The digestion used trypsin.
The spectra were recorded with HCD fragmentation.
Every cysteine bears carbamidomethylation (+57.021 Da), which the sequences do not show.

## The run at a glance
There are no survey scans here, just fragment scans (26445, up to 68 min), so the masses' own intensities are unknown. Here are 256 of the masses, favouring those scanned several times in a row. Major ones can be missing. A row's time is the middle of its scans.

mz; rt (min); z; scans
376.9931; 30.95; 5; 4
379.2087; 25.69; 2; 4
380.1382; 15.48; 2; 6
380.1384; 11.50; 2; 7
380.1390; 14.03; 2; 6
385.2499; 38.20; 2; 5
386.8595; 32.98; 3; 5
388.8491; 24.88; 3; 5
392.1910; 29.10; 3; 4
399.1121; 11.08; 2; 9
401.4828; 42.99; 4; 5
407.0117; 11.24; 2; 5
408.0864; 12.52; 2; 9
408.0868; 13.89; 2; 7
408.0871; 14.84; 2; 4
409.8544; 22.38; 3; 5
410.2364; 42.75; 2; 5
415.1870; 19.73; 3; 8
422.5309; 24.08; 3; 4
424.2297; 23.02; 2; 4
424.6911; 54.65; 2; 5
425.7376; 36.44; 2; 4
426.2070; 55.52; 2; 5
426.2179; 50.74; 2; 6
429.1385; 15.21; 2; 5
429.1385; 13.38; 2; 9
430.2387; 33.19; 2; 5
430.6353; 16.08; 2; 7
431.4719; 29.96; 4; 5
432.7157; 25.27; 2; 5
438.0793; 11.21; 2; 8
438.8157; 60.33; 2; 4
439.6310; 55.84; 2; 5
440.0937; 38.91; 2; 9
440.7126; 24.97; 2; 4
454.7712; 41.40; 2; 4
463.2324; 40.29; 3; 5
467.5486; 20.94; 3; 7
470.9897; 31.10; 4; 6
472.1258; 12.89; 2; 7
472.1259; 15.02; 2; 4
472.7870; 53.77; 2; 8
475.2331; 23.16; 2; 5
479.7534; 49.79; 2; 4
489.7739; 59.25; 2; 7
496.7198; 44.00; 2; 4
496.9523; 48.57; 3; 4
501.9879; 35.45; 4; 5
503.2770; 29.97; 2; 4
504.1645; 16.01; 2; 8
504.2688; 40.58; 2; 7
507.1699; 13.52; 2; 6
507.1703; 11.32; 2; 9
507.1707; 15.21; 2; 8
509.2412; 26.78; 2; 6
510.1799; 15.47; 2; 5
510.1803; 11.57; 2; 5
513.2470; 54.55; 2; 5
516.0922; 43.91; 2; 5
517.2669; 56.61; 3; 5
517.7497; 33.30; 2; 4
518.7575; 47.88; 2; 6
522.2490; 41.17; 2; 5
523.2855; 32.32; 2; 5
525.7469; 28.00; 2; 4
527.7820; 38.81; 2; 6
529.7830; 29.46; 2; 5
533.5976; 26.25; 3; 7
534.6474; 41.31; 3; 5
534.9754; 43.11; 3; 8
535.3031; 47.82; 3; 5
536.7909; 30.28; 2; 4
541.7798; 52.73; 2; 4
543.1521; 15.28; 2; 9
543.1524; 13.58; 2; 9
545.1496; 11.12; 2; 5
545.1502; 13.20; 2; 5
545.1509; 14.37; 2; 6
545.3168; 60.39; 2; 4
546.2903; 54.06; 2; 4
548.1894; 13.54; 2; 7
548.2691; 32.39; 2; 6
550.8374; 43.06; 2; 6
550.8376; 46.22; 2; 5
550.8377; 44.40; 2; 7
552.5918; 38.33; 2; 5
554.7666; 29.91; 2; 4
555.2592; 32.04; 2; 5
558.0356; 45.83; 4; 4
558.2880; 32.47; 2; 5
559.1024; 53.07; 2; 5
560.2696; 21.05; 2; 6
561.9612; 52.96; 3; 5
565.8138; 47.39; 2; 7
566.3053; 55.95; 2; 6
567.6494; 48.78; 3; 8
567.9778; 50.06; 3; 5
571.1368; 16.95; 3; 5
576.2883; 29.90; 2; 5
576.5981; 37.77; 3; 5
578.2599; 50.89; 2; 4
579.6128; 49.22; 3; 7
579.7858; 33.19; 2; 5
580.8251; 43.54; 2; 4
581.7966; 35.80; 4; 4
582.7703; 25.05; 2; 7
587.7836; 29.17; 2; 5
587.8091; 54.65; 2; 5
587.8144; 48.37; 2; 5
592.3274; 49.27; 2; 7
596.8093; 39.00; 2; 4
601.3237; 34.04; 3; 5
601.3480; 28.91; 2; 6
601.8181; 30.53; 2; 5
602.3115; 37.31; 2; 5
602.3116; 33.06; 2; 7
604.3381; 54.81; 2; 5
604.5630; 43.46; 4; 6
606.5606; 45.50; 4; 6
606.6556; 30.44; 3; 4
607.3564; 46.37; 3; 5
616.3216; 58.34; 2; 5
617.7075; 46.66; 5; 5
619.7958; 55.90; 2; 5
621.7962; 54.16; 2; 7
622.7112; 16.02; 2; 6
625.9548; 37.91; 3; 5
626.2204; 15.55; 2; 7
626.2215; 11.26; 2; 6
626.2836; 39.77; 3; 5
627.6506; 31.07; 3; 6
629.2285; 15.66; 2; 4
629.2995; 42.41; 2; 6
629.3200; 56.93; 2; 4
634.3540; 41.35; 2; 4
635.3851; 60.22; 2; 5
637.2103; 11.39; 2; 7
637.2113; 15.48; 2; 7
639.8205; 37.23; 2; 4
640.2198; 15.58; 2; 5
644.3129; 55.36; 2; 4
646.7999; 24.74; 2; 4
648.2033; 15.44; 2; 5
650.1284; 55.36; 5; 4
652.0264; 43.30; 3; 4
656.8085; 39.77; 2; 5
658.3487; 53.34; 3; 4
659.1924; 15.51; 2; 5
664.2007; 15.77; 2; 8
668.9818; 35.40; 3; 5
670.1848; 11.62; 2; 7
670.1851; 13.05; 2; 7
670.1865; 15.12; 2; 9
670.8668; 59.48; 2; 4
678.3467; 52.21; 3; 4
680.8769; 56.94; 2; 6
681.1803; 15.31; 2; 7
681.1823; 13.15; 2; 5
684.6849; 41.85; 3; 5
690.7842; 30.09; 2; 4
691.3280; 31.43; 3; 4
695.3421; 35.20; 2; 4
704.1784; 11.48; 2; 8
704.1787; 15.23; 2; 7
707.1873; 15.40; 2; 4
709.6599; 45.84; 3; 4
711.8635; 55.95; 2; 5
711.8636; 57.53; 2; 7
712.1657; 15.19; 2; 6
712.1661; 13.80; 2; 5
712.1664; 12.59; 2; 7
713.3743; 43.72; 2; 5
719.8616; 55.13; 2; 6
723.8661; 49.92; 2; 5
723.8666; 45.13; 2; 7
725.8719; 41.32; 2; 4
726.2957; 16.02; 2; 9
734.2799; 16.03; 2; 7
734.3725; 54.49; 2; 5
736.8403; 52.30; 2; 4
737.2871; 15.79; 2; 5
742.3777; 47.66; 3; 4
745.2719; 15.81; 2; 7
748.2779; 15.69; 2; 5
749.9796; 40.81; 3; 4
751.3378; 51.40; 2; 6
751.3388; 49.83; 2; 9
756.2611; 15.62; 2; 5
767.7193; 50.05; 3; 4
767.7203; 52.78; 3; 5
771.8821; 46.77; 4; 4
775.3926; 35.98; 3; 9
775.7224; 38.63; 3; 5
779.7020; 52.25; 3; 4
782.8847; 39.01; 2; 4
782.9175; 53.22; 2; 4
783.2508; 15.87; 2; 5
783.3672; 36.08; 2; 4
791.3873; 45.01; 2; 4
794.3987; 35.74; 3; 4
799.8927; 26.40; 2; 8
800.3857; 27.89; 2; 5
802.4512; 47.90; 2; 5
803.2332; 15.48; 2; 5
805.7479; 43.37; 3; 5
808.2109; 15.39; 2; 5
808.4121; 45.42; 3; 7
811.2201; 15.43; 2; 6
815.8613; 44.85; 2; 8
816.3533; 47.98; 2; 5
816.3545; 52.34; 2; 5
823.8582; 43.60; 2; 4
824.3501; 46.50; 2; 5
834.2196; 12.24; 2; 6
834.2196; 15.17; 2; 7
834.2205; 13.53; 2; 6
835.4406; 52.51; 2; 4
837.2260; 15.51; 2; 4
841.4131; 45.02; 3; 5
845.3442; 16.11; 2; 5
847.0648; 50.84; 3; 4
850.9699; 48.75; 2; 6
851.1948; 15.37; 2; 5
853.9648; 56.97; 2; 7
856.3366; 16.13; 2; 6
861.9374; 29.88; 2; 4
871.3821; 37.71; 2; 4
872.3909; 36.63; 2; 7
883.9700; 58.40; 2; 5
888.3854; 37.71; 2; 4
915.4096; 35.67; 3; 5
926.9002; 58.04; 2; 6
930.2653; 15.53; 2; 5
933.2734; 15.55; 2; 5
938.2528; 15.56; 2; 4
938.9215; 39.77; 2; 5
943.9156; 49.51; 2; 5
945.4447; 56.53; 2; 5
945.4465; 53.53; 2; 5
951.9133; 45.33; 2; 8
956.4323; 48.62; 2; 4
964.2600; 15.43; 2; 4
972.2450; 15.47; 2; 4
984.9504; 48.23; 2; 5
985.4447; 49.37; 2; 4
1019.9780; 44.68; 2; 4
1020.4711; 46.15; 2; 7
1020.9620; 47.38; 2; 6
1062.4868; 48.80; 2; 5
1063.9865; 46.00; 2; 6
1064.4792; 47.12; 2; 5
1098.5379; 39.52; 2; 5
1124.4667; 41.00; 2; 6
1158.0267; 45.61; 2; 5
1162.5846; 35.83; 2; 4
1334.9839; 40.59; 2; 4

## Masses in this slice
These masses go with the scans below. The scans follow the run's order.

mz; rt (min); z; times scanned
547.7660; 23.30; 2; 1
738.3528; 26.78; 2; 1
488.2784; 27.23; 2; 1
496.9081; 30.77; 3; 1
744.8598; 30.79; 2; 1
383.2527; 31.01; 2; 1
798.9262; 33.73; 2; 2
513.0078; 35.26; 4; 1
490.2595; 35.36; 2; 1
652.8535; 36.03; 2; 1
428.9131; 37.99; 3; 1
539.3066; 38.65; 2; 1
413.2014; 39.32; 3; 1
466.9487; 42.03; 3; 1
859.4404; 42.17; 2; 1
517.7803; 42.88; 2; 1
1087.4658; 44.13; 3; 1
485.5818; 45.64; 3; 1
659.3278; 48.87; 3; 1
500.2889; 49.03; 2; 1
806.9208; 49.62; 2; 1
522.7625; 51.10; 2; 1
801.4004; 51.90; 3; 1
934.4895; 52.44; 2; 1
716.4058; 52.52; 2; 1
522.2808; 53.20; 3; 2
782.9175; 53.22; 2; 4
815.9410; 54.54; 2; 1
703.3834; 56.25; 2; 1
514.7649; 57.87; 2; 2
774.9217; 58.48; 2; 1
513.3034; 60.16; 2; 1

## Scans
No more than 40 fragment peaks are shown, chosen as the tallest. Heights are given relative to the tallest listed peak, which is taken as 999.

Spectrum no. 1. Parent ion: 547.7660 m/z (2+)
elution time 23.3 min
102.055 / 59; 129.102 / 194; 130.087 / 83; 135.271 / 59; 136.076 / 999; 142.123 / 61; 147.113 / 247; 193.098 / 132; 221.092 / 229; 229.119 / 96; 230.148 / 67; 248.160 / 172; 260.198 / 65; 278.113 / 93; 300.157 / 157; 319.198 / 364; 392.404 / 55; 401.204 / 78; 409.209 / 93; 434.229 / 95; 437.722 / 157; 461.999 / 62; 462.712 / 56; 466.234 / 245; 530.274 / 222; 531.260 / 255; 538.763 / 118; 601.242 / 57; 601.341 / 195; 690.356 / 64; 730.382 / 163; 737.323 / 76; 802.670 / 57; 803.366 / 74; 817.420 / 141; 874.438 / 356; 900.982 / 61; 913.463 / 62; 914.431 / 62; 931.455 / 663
First choice: YGGSESRPNK
P(correct): 0.99
Labelled peaks:
- 136.076: Y immonium
- 931.455: y9
- 874.438: y8
- 147.113: y1
- 466.234: y9(2+)
- 221.092: b2
- 601.341: y5
- 129.102: y1-18
- 730.382: y6
- 437.722: y8(2+)
- 817.420: y7
- 193.098: a2
- 538.763: p-18(2+)
- 409.209: y7(2+)
- 278.113: b3
- 130.087: y1-17
- 737.323: b7
- 914.431: y9-17
- 102.055: E immonium

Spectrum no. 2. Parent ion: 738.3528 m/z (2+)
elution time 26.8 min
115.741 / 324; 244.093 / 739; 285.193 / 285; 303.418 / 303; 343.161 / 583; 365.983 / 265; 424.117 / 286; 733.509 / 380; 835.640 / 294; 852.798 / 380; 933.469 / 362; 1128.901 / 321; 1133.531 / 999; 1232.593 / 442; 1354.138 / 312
First choice: NEVAEEDSEAVKR
P(correct): 0.90
Labelled peaks:
- 1133.531: y10
- 244.093: b2
- 343.161: b3
- 1232.593: y11
- 933.469: y8

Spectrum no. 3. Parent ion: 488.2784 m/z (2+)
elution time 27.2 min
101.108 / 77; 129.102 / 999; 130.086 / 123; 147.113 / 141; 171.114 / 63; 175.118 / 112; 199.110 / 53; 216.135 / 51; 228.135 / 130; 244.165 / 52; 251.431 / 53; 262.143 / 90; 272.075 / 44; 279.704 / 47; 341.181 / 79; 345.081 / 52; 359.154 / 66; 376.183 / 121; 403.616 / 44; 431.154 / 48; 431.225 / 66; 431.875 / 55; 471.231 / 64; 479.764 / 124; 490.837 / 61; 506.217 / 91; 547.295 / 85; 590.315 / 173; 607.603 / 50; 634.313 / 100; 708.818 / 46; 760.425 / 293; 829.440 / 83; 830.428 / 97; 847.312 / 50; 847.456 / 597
First choice: KSGLTLNDK
P(correct): 0.99
Labelled peaks:
- 129.102: y1-18
- 847.456: y8
- 760.425: y7
- 590.315: y5
- 147.113: y1
- 228.135: internal-LN
- 479.764: p-17(2+)
- 130.086: y1-17
- 376.183: y3
- 830.428: y8-17
- 262.143: y2
- 829.440: b8
- 101.108: a1
- 359.154: y3-17
- 171.114: internal-GL
- 199.110: b2-17
- 216.135: b2

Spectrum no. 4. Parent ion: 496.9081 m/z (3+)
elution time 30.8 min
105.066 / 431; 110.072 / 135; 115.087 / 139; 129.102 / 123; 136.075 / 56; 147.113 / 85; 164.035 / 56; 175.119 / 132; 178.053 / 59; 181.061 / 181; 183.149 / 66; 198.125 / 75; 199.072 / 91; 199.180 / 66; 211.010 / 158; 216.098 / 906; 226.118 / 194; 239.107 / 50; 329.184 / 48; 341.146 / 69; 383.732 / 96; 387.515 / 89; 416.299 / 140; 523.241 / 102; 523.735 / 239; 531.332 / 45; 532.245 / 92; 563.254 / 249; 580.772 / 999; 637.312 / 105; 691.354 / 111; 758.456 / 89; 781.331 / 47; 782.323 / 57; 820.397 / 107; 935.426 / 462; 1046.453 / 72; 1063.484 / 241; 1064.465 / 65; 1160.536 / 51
First choice: SQLPQDECDKLR
P(correct): 0.99
Labelled peaks:
- 580.772: y9(2+)
- 216.098: b2
- 935.426: y7
- 1063.484: y8
- 523.735: y8-17(2+)
- 226.118: internal-PQ
- 416.299: y3
- 175.119: y1
- 691.354: y5
- 820.397: y6
- 637.312: y10(2+)
- 523.241: y8-18(2+)
- 532.245: y8(2+)
- 199.072: b2-17
- 387.515: y9(3+)
- 198.125: internal-PQ-28
- 1046.453: y8-17
- 341.146: internal-PQD
- 1160.536: y9
- 329.184: b3
- 781.331: b7-17

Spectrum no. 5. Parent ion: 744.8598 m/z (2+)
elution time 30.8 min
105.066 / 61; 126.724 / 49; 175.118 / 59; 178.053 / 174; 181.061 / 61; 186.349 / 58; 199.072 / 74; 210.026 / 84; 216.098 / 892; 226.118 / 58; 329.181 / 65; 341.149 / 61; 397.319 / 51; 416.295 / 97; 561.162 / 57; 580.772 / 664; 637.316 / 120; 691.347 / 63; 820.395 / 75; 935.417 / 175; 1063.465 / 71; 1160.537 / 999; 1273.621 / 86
The same neutral mass as scan 4, in a different charge state and at about the same time. The peaks in common include scan 4's y3, y5, y6, y7, y8, y9, y9(2+) and y10(2+).
First choice: SQLPQDECDKLR
P(correct): 0.99
Labelled peaks:
- 1160.537: y9
- 216.098: b2
- 580.772: y9(2+)
- 935.417: y7
- 637.316: y10(2+)
- 416.295: y3
- 1273.621: y10
- 820.395: y6
- 199.072: b2-17
- 1063.465: y8
- 329.181: b3
- 691.347: y5
- 175.118: y1
- 226.118: internal-PQ

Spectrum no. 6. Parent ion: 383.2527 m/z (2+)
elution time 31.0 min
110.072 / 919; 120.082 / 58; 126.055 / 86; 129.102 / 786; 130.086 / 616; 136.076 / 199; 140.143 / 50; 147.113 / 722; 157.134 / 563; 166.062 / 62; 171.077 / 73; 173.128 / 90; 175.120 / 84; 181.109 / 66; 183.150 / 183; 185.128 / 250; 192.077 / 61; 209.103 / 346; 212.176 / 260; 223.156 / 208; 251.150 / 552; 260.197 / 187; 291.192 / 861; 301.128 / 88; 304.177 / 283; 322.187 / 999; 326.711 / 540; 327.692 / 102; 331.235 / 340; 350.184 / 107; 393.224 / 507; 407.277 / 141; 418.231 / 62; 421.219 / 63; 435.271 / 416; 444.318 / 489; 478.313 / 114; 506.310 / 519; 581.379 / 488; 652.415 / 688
First choice: IAHLALK
P(correct): 0.99
Labelled peaks:
- 322.187: b3
- 110.072: H immonium
- 291.192: y5(2+)
- 129.102: y1-18
- 147.113: y1
- 652.415: y6
- 130.086: y1-17
- 157.134: a2
- 251.150: internal-HL
- 326.711: y6(2+)
- 506.310: b5
- 393.224: internal-AHLA
- 444.318: y4
- 581.379: y5
- 435.271: b4
- 209.103: internal-AH
- 331.235: y3
- 304.177: b3-18
- 185.128: b2
- 223.156: internal-HL-28
- 260.197: y2
- 407.277: a4
- 478.313: a5
- 181.109: internal-AH-28

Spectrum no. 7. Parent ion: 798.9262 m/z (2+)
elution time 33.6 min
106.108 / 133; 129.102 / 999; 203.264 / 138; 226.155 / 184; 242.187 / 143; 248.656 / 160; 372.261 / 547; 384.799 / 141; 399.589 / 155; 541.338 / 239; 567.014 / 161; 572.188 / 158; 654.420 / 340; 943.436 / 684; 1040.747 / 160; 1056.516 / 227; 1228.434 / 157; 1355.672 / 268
First choice: IKADLIPDEDDPKK
P(correct): 0.90
Labelled peaks:
- 129.102: y1-18
- 943.436: y8
- 372.261: y3
- 654.420: b6
- 1355.672: y12
- 541.338: b5
- 1056.516: y9
- 226.155: internal-PK
- 572.188: internal-PDEDD
- 242.187: b2

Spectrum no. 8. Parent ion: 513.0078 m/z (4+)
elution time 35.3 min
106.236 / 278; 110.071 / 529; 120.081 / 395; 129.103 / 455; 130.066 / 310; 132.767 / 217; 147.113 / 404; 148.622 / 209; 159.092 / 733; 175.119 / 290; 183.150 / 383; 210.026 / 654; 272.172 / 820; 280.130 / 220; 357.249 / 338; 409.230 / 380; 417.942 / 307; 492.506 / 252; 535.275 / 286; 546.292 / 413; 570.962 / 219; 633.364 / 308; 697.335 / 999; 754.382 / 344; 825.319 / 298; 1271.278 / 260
First choice: no confident match

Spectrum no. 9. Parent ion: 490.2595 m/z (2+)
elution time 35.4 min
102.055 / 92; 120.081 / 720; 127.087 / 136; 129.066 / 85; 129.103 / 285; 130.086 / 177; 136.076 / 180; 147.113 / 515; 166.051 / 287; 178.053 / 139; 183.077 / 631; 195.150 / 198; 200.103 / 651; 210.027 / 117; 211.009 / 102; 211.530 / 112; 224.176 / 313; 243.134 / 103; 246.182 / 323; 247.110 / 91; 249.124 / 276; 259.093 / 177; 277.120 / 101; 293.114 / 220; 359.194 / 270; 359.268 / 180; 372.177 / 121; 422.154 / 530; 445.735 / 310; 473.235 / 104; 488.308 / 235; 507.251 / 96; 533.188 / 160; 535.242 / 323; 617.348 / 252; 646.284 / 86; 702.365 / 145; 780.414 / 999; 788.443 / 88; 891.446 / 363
First choice: AQYEELVK
P(correct): 0.98
Labelled peaks:
- 780.414: y6
- 200.103: b2
- 183.077: b2-17
- 422.154: internal-YEE
- 147.113: y1
- 891.446: y7-17
- 246.182: y2
- 535.242: internal-YEEL
- 445.735: y7-18(2+)
- 129.103: y1-18
- 617.348: y5
- 488.308: y4
- 293.114: internal-YE
- 136.076: Y immonium
- 359.268: y3
- 130.086: y1-17
- 259.093: internal-EE
- 372.177: internal-EEL
- 243.134: internal-EL
- 102.055: E immonium

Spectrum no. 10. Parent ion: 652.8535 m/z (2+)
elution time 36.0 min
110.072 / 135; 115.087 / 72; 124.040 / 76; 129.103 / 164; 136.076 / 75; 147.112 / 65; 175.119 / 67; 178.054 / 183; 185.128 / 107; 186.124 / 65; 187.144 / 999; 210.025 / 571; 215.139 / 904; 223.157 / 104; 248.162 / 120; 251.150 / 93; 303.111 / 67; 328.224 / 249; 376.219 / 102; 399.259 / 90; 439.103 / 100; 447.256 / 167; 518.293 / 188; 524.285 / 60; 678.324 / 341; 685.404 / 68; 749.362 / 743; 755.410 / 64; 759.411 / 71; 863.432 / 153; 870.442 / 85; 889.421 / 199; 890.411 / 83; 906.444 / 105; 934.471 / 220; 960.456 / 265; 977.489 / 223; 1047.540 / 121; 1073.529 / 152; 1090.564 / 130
First choice: TLLAR[+0.9840]ACAAQTK
P(correct): 0.90
Labelled peaks:
- 187.144: a2
- 215.139: b2
- 749.362: y7
- 678.324: y6
- 960.456: y9-17
- 328.224: b3
- 977.489: y9
- 889.421: y8-17
- 518.293: y5
- 447.256: y4
- 129.103: y1-18
- 1073.529: y10-17
- 1090.564: y10
- 248.162: y2
- 185.128: internal-LA
- 906.444: y8
- 376.219: y3
- 399.259: b4
- 303.111: internal-ACA
- 147.112: y1

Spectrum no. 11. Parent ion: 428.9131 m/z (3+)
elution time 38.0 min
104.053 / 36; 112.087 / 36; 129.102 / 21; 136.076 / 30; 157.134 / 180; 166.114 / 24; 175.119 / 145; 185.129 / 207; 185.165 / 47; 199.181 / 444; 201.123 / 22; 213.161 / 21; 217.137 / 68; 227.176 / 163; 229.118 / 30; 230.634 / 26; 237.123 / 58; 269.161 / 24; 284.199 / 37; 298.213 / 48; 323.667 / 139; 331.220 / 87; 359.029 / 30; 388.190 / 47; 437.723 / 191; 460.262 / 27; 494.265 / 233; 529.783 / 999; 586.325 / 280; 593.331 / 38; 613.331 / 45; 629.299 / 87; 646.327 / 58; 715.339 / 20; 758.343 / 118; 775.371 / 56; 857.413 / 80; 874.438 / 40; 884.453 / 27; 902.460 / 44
First choice: LLALVEGEERR
P(correct): 0.99
Labelled peaks:
- 529.783: y9(2+)
- 199.181: a2
- 586.325: y10(2+)
- 494.265: y8(2+)
- 185.129: internal-LA
- 437.723: y7(2+)
- 157.134: internal-LA-28
- 227.176: b2
- 175.119: y1
- 323.667: y5(2+)
- 758.343: y6-17
- 331.220: y2
- 629.299: y5-17
- 857.413: y7-17
- 646.327: y5
- 775.371: y6
- 298.213: b3
- 185.165: internal-LV-28
- 388.190: y6(2+)
- 874.438: y7
- 284.199: internal-ALV
- 112.087: R-17 immonium
- 229.118: internal-VE
- 460.262: y3
- 230.634: y3(2+)
- 166.114: y2(2+)
- 201.123: internal-VE-28
- 213.161: internal-LV

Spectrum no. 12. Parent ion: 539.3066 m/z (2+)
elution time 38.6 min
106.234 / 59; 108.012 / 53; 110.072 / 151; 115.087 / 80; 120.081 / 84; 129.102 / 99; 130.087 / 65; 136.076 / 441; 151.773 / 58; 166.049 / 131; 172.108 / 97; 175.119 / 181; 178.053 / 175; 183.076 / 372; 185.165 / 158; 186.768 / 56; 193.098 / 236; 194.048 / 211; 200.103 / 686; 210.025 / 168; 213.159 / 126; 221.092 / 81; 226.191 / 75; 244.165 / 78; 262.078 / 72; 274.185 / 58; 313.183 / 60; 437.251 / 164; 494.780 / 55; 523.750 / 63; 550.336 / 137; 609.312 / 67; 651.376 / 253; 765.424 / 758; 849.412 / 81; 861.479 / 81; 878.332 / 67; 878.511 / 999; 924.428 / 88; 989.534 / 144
First choice: AQINTLYVR
P(correct): 0.99
Labelled peaks:
- 878.511: y7
- 765.424: y6
- 200.103: b2
- 136.076: Y immonium
- 183.076: b2-17
- 651.376: y5
- 175.119: y1
- 437.251: y3
- 989.534: y8-17
- 550.336: y4
- 172.108: a2
- 861.479: y7-17
- 313.183: b3
- 274.185: y2
- 494.780: y8-18(2+)

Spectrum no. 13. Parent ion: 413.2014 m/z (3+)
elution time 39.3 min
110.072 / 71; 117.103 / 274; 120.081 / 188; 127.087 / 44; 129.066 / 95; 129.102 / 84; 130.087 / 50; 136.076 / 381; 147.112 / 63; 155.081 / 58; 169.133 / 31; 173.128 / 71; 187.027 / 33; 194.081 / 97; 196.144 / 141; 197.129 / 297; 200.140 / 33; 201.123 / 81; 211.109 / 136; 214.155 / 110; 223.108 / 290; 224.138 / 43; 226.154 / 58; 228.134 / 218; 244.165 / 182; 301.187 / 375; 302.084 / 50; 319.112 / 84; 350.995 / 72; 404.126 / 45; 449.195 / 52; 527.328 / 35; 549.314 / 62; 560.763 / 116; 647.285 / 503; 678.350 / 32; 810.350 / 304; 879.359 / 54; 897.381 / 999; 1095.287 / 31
First choice: not identified

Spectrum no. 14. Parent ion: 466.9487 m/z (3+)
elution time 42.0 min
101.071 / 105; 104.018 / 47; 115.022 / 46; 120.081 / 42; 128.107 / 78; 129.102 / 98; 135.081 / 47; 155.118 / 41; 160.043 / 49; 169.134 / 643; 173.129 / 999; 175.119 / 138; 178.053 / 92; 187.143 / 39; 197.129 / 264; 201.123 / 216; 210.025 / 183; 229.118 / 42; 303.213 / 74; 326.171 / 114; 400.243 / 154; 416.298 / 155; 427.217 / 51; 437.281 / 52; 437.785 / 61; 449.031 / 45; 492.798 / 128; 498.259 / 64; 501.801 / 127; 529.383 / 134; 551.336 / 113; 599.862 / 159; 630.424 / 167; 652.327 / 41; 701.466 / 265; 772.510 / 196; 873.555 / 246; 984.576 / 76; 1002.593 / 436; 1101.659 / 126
First choice: TVPVETAATLLKR
P(correct): 0.99
Labelled peaks:
- 173.129: a2
- 169.134: internal-VP-28
- 1002.593: y9
- 701.466: y6
- 197.129: internal-VP
- 873.555: y8
- 201.123: b2
- 772.510: y7
- 630.424: y5
- 599.862: y11(2+)
- 416.298: y3
- 400.243: y11(3+)
- 175.119: y1
- 529.383: y4
- 492.798: y9-18(2+)
- 501.801: y9(2+)
- 1101.659: y10
- 326.171: internal-PVE
- 551.336: y10(2+)
- 984.576: y9-18
- 303.213: y2
- 498.259: internal-PVETA
- 437.281: y8(2+)
- 427.217: internal-PVET
- 229.118: internal-VE

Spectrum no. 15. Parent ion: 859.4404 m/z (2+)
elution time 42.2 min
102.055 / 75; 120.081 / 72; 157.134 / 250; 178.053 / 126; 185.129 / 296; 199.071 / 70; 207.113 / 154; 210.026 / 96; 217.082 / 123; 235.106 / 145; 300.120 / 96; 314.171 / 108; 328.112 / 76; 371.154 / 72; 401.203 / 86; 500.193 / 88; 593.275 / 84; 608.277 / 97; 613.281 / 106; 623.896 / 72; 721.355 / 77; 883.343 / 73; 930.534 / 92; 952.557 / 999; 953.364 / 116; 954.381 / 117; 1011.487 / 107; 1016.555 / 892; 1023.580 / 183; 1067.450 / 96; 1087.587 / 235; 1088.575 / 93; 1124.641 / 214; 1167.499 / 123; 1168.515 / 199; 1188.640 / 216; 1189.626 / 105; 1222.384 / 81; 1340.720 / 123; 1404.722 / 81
First choice: ALESETAPVVIM[+15.9949]ATNR
P(correct): 0.99
Labelled peaks:
- 952.557: y9-64
- 1016.555: y9
- 185.129: b2
- 157.134: a2
- 1087.587: y10
- 1188.640: y11
- 1124.641: y11-64
- 1340.720: y13-64
- 314.171: b3
- 613.281: b6-18
- 608.277: y5
- 401.203: b4
- 1404.722: y13
- 721.355: y6
- 102.055: E immonium

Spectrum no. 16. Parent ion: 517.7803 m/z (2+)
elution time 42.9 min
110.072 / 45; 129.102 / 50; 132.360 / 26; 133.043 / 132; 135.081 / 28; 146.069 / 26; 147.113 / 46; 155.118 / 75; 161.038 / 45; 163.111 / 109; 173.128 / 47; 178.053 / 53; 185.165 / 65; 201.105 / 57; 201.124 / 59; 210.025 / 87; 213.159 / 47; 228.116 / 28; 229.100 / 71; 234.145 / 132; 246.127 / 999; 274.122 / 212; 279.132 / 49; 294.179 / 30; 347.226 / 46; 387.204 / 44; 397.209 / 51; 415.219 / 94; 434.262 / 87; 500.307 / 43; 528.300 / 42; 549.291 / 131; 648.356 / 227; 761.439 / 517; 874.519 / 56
First choice: CILVDSLSK
P(correct): 0.99
Labelled peaks:
- 246.127: a2
- 761.439: y7
- 648.356: y6
- 274.122: b2
- 133.043: a1
- 234.145: y2
- 549.291: y5
- 415.219: internal-LVDS
- 434.262: y4
- 185.165: internal-LV-28
- 201.124: internal-SL
- 874.519: y8
- 129.102: y1-18
- 173.128: internal-SL-28
- 213.159: internal-LV
- 347.226: y3
- 147.113: y1
- 387.204: b3

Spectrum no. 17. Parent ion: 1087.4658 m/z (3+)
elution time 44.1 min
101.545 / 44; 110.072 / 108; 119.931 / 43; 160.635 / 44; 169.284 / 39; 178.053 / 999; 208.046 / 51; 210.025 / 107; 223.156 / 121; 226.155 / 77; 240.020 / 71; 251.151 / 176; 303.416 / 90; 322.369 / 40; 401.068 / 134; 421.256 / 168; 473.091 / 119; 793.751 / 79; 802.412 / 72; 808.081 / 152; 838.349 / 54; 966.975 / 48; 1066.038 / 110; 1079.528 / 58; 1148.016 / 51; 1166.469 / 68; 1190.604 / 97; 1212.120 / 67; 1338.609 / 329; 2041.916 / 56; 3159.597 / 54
First choice: not identified

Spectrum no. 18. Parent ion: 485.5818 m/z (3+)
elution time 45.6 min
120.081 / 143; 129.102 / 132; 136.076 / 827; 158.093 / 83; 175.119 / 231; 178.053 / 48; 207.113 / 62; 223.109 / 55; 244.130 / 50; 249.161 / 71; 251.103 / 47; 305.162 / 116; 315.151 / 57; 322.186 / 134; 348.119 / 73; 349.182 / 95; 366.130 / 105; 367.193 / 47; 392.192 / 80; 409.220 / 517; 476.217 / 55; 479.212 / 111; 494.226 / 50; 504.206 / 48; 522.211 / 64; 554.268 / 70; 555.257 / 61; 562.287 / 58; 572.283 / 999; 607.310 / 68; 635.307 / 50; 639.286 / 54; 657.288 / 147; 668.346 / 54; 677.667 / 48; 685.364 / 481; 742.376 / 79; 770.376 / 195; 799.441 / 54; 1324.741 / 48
First choice: YKDSYLLYSFR
P(correct): 0.95
Labelled peaks:
- 572.283: y4
- 136.076: Y immonium
- 409.220: y3
- 685.364: y5
- 175.119: y1
- 770.376: b6
- 657.288: b5
- 120.081: F immonium
- 322.186: y2
- 305.162: y2-17
- 479.212: internal-DSYL
- 366.130: internal-DSY
- 158.093: y1-17
- 392.192: y3-17
- 742.376: a6
- 348.119: internal-DSY-18
- 554.268: y4-18
- 555.257: y4-17
- 223.109: internal-SY-28
- 476.217: b4-18
- 639.286: b5-18
- 668.346: y5-17
- 494.226: b4
- 244.130: internal-KD
- 251.103: internal-SY

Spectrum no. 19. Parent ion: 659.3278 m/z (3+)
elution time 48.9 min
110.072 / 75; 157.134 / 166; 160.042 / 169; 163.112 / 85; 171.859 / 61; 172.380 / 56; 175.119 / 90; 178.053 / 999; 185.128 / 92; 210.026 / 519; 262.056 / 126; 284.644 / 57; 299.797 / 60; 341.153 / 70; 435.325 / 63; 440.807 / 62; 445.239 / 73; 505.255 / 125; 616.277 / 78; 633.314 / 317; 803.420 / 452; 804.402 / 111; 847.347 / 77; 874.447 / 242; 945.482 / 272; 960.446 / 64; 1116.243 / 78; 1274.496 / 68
First choice: ALDGARDM[+15.9949]LAAAGLQCVAR isolated at M+1
P(correct): 0.90
Labelled peaks:
- 803.420: y7
- 633.314: y5
- 874.447: y8
- 157.134: a2
- 505.255: y4
- 185.128: b2
- 175.119: y1

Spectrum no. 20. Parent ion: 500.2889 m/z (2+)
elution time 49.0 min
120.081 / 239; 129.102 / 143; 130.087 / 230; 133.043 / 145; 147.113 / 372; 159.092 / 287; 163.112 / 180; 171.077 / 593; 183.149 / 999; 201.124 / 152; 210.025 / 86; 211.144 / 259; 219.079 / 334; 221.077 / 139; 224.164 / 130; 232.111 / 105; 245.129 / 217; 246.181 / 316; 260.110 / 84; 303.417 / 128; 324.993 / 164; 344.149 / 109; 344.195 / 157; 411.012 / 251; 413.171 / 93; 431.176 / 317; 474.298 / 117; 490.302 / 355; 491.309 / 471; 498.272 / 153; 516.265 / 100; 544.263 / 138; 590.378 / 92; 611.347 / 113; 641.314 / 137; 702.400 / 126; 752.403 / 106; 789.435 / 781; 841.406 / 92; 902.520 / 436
First choice: PLSIDDIVK
P(correct): 0.99
Labelled peaks:
- 183.149: a2
- 789.435: y7
- 902.520: y8
- 147.113: y1
- 431.176: internal-SIDD
- 246.181: y2
- 211.144: b2
- 130.087: y1-17
- 129.102: y1-18
- 641.314: b6
- 702.400: y6
- 474.298: y4

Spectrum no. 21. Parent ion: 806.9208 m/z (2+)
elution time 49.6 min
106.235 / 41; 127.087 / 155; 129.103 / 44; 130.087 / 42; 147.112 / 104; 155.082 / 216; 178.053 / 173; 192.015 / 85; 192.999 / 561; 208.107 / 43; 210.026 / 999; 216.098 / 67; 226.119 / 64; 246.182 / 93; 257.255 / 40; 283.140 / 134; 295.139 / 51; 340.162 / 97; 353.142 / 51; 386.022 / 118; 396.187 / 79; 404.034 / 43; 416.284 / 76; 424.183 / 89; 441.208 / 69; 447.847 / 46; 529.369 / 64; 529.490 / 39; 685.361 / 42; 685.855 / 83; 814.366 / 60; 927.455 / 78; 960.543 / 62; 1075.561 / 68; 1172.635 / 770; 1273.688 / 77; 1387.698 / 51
First choice: GPANTPDSACLLGIVK
P(correct): 0.99
Labelled peaks:
- 1172.635: y11
- 155.082: b2
- 127.087: a2
- 283.140: internal-PAN
- 147.112: y1
- 340.162: b4
- 246.182: y2
- 424.183: b5-17
- 685.855: y13-17(2+)
- 1273.688: y12
- 416.284: y4
- 441.208: b5
- 1075.561: y10
- 216.098: internal-NT
- 529.369: y5
- 226.119: b3
- 960.543: y9
- 1387.698: y13
- 129.103: y1-18
- 208.107: b3-18
- 130.087: y1-17
- 685.361: y13-18(2+)

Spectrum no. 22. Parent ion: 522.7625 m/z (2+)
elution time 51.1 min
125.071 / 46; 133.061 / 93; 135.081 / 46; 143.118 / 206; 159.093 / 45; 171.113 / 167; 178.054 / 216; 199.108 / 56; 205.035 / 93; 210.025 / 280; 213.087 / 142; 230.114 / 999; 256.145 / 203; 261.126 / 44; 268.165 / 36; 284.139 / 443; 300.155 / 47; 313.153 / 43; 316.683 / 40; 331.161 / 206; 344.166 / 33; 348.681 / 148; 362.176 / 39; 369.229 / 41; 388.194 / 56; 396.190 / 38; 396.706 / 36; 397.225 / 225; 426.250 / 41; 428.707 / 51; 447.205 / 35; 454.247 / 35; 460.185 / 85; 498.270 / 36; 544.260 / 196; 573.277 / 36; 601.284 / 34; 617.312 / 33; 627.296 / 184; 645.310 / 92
First choice: VAPWIM[+15.9949]TPN
P(correct): 0.99
Labelled peaks:
- 230.114: y2
- 284.139: internal-PW
- 397.225: internal-PWI
- 143.118: a2
- 331.161: y3
- 256.145: internal-PW-28
- 544.260: internal-PWIM[+15.9949]
- 171.113: b2
- 213.087: y2-17
- 133.061: y1
- 645.310: internal-PWIM[+15.9949]T
- 460.185: y4-18
- 199.108: internal-TP
- 159.093: W immonium
- 261.126: internal-IM[+15.9949]
- 313.153: y3-18
- 426.250: a4
- 362.176: internal-IM[+15.9949]T
- 268.165: b3
- 454.247: b4
- 447.205: internal-WIM[+15.9949]
- 344.166: internal-IM[+15.9949]T-18

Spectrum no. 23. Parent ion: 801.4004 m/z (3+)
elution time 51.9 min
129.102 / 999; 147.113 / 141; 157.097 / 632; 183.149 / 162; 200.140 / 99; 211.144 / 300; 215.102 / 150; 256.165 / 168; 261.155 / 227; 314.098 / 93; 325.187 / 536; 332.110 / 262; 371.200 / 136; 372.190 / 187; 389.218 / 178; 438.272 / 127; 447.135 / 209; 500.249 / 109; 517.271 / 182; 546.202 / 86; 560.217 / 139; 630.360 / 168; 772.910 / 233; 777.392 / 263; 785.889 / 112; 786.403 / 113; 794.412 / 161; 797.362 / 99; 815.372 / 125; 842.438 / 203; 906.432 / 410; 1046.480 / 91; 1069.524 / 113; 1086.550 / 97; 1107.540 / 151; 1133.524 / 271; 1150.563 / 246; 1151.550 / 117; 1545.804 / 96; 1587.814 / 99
First choice: GVVDSEDLPLNISR[+0.9840]EM[+15.9949]LQQNK
P(correct): 0.90
Labelled peaks:
- 129.102: a2
- 157.097: b2
- 325.187: internal-PLN
- 906.432: y7
- 211.144: internal-LP
- 1133.524: y9-17
- 777.392: y6
- 332.110: internal-DSE
- 261.155: y2
- 447.135: internal-DSED
- 842.438: y14-17(2+)
- 372.190: y3-17
- 517.271: y4
- 389.218: y3
- 256.165: b3
- 630.360: y5
- 183.149: internal-LP-28
- 794.412: y13(2+)
- 215.102: internal-VD
- 147.113: y1
- 438.272: internal-LPLN
- 815.372: b8
- 500.249: y4-17
- 1587.814: y13
- 797.362: b8-18
- 1086.550: y9-64
- 314.098: internal-DSE-18

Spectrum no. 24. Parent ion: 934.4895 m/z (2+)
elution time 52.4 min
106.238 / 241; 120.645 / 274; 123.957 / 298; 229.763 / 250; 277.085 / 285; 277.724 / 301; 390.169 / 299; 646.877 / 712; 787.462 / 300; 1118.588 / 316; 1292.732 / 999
First choice: M[+15.9949]ELGEPPLVHTAAAIFR
P(correct): 0.60
Labelled peaks:
- 1292.732: y12
- 646.877: y12(2+)
- 390.169: b3
- 277.085: b2

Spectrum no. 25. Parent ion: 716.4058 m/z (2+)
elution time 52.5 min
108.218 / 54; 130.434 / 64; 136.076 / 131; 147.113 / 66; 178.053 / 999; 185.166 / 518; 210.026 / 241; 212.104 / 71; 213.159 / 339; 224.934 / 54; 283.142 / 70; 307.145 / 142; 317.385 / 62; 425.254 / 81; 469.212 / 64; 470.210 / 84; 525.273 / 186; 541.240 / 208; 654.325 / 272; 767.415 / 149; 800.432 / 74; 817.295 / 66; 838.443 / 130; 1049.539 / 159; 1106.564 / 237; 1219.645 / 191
First choice: VILGPNAILAYCK
P(correct): 0.99
Labelled peaks:
- 185.166: a2
- 213.159: b2
- 654.325: y5
- 1106.564: y10
- 541.240: y4
- 1219.645: y11
- 525.273: y9(2+)
- 1049.539: y9
- 767.415: y6
- 307.145: y2
- 136.076: Y immonium
- 838.443: y7
- 470.210: y3
- 212.104: internal-PN
- 147.113: y1

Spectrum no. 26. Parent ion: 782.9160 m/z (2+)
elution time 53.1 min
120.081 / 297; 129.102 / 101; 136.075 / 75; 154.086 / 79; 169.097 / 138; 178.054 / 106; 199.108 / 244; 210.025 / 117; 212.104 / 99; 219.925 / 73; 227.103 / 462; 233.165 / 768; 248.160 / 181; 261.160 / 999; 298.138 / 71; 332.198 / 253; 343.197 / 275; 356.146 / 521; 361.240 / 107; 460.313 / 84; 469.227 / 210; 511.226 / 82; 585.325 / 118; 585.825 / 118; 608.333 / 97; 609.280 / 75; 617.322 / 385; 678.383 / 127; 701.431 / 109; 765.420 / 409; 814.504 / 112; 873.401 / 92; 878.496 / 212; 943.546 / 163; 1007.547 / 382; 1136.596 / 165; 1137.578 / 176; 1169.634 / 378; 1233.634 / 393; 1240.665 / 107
First choice: IFAPEEISAM[+15.9949]VLTK
P(correct): 0.99
Labelled peaks:
- 261.160: b2
- 233.165: a2
- 356.146: internal-PEE
- 227.103: internal-PE
- 765.420: y7
- 1233.634: y11
- 617.322: y11(2+)
- 1007.547: y9
- 1169.634: y11-64
- 120.081: F immonium
- 332.198: b3
- 199.108: internal-PE-28
- 878.496: y8
- 469.227: internal-PEEI
- 248.160: y2
- 1136.596: y10
- 943.546: y9-64
- 169.097: internal-AP
- 678.383: y6
- 585.825: y11-64(2+) iso1
- 585.325: y11-64(2+)
- 814.504: y8-64
- 361.240: y3
- 129.102: y1-18
- 460.313: y4
- 298.138: internal-APE

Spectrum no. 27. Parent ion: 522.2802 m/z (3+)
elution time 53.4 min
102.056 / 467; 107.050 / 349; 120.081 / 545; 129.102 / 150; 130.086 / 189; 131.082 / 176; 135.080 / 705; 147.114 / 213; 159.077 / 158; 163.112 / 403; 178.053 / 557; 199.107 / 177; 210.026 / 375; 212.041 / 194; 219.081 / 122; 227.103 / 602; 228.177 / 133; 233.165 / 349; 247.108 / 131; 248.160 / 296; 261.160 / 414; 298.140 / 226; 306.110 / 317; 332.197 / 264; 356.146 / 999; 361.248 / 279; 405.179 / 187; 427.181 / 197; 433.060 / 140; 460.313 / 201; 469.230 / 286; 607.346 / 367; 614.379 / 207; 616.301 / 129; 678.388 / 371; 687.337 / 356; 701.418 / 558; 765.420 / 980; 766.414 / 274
Same neutral mass as scan 26, in a different charge state and at about the same time. Shared peaks include scan 26's b2, b3, y2, y3, y4, y6 and y7.
First choice: IFAPEEISAM[+15.9949]VLTK
P(correct): 0.99
Labelled peaks:
- 356.146: internal-PEE
- 765.420: y7
- 701.418: y7-64
- 120.081: F immonium
- 102.056: E immonium
- 261.160: b2
- 678.388: y6
- 607.346: y5
- 687.337: b6
- 233.165: a2
- 306.110: internal-SAM[+15.9949]
- 248.160: y2
- 469.230: internal-PEEI
- 361.248: y3
- 332.197: b3
- 298.140: internal-APE
- 147.114: y1
- 460.313: y4
- 427.181: internal-APEE
- 130.086: y1-17
- 405.179: internal-SAM[+15.9949]V
- 129.102: y1-18

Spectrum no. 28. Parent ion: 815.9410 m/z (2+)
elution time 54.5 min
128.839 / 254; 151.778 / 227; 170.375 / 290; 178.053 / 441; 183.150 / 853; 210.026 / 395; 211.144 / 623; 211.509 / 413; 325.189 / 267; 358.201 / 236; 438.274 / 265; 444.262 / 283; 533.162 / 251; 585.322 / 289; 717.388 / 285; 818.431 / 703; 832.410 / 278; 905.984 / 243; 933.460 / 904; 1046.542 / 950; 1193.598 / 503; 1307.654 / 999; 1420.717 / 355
First choice: LPINFLDTSATSPVR
P(correct): 0.99
Labelled peaks:
- 1307.654: y12
- 1046.542: y10
- 933.460: y9
- 183.150: a2
- 818.431: y8
- 211.144: b2
- 1193.598: y11
- 1420.717: y13
- 717.388: y7
- 438.274: b4

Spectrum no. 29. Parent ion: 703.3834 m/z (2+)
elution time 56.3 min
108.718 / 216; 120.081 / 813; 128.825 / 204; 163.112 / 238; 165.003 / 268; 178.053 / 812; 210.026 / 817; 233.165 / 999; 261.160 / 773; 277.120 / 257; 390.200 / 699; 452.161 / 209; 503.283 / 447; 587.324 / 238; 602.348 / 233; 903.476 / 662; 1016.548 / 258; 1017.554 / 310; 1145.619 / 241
First choice: LFEISDVVLQDK
P(correct): 0.99
Labelled peaks:
- 233.165: a2
- 120.081: F immonium
- 261.160: b2
- 390.200: b3
- 903.476: b8
- 503.283: b4
- 602.348: y5

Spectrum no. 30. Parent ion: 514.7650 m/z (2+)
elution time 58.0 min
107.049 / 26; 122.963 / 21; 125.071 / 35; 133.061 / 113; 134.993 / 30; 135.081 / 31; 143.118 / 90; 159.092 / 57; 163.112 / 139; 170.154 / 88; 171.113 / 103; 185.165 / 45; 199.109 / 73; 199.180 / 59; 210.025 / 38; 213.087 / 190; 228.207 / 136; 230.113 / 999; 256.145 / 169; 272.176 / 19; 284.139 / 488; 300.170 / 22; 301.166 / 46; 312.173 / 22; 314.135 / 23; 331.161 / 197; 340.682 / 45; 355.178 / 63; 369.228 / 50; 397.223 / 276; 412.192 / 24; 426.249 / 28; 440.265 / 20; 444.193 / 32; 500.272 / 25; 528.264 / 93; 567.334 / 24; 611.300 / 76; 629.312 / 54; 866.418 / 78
Against scan 22, this peptide measures about 16.00 Da lighter. Shared peaks include scan 22's b2, y1, y2 and y3.
First choice: VAPWIMTPN
P(correct): 0.99
Labelled peaks:
- 230.113: y2
- 284.139: internal-PW
- 397.223: internal-PWI
- 331.161: y3
- 213.087: y2-17
- 256.145: internal-PW-28
- 133.061: y1
- 171.113: b2
- 528.264: internal-PWIM
- 143.118: a2
- 199.109: internal-TP
- 355.178: internal-APW
- 159.092: W immonium
- 629.312: internal-PWIMT
- 444.193: y4-18
- 567.334: b5
- 314.135: y3-17
- 300.170: internal-WI
- 272.176: internal-WI-28

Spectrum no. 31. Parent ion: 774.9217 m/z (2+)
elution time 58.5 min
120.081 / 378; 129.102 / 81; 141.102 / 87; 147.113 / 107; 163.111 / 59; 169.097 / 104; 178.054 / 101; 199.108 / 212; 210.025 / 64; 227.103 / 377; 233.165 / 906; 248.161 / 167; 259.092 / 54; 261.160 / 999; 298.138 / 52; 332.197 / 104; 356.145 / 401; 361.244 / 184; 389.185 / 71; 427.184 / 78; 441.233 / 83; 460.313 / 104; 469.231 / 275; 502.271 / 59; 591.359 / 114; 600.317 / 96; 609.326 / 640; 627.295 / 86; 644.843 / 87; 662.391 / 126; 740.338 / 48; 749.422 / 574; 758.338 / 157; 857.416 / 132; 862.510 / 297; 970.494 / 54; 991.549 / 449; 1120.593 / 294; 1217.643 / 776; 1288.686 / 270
Compared with scan 26, this peptide measures about 15.99 Da lighter. Shared peaks include that scan's b2, b3, y2, y3 and y4. Shifted by that mass: that scan's y6 to 662.391, y7 to 749.422, y8 to 862.510, y9 to 991.549, y10 to 1120.593.
First choice: IFAPEEISAMVLTK
P(correct): 0.99
Labelled peaks:
- 261.160: b2
- 233.165: a2
- 1217.643: y11
- 609.326: y11(2+)
- 749.422: y7
- 991.549: y9
- 356.145: internal-PEE
- 120.081: F immonium
- 227.103: internal-PE
- 862.510: y8
- 1120.593: y10
- 469.231: internal-PEEI
- 1288.686: y12
- 199.108: internal-PE-28
- 361.244: y3
- 248.161: y2
- 662.391: y6
- 591.359: y5
- 147.113: y1
- 460.313: y4
- 169.097: internal-AP
- 332.197: b3
- 600.317: y11-18(2+)
- 141.102: internal-AP-28
- 644.843: y12(2+)
- 627.295: internal-PEEISA
- 129.102: y1-18
- 427.184: internal-APEE
- 389.185: internal-SAMV
- 259.092: internal-EE
- 298.138: internal-APE

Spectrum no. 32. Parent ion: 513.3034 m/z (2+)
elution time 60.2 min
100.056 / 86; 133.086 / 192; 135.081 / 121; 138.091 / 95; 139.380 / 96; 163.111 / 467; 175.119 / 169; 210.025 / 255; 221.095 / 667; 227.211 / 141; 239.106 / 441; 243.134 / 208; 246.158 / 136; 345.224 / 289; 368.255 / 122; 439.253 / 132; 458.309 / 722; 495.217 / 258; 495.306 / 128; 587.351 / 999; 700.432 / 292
First choice: [-17.0265]-QTLLELVAR
P(correct): 0.99
Labelled peaks:
- 587.351: y5
- 458.309: y4
- 700.432: y6
- 345.224: y3
- 243.134: internal-LE
- 175.119: y1
- 246.158: y2
- 439.253: b4

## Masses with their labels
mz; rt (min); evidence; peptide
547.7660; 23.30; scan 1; YGGSESRPNK
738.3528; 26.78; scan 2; NEVAEEDSEAVKR
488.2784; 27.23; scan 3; KSGLTLNDK
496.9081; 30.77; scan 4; SQLPQDECDKLR
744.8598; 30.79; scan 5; SQLPQDECDKLR
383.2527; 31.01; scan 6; IAHLALK
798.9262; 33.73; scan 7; IKADLIPDEDDPKK
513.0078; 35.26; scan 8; unlabelled
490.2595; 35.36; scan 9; AQYEELVK
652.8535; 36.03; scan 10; TLLAR[+0.9840]ACAAQTK
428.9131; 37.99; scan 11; LLALVEGEERR
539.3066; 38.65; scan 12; AQINTLYVR
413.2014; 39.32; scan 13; unlabelled
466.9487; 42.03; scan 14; TVPVETAATLLKR
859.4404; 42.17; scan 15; ALESETAPVVIM[+15.9949]ATNR
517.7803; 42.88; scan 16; CILVDSLSK
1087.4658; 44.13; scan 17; unlabelled
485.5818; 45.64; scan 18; YKDSYLLYSFR
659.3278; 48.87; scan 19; ALDGARDM[+15.9949]LAAAGLQCVAR isolated at M+1
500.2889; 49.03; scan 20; PLSIDDIVK
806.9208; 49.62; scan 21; GPANTPDSACLLGIVK
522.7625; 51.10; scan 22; VAPWIM[+15.9949]TPN
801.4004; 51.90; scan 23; GVVDSEDLPLNISR[+0.9840]EM[+15.9949]LQQNK
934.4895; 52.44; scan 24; M[+15.9949]ELGEPPLVHTAAAIFR (uncertain)
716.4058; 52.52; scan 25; VILGPNAILAYCK
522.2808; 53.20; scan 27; IFAPEEISAM[+15.9949]VLTK
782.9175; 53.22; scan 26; IFAPEEISAM[+15.9949]VLTK
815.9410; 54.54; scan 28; LPINFLDTSATSPVR
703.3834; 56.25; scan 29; LFEISDVVLQDK
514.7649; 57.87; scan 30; VAPWIMTPN
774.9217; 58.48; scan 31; IFAPEEISAMVLTK
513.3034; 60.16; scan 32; [-17.0265]-QTLLELVAR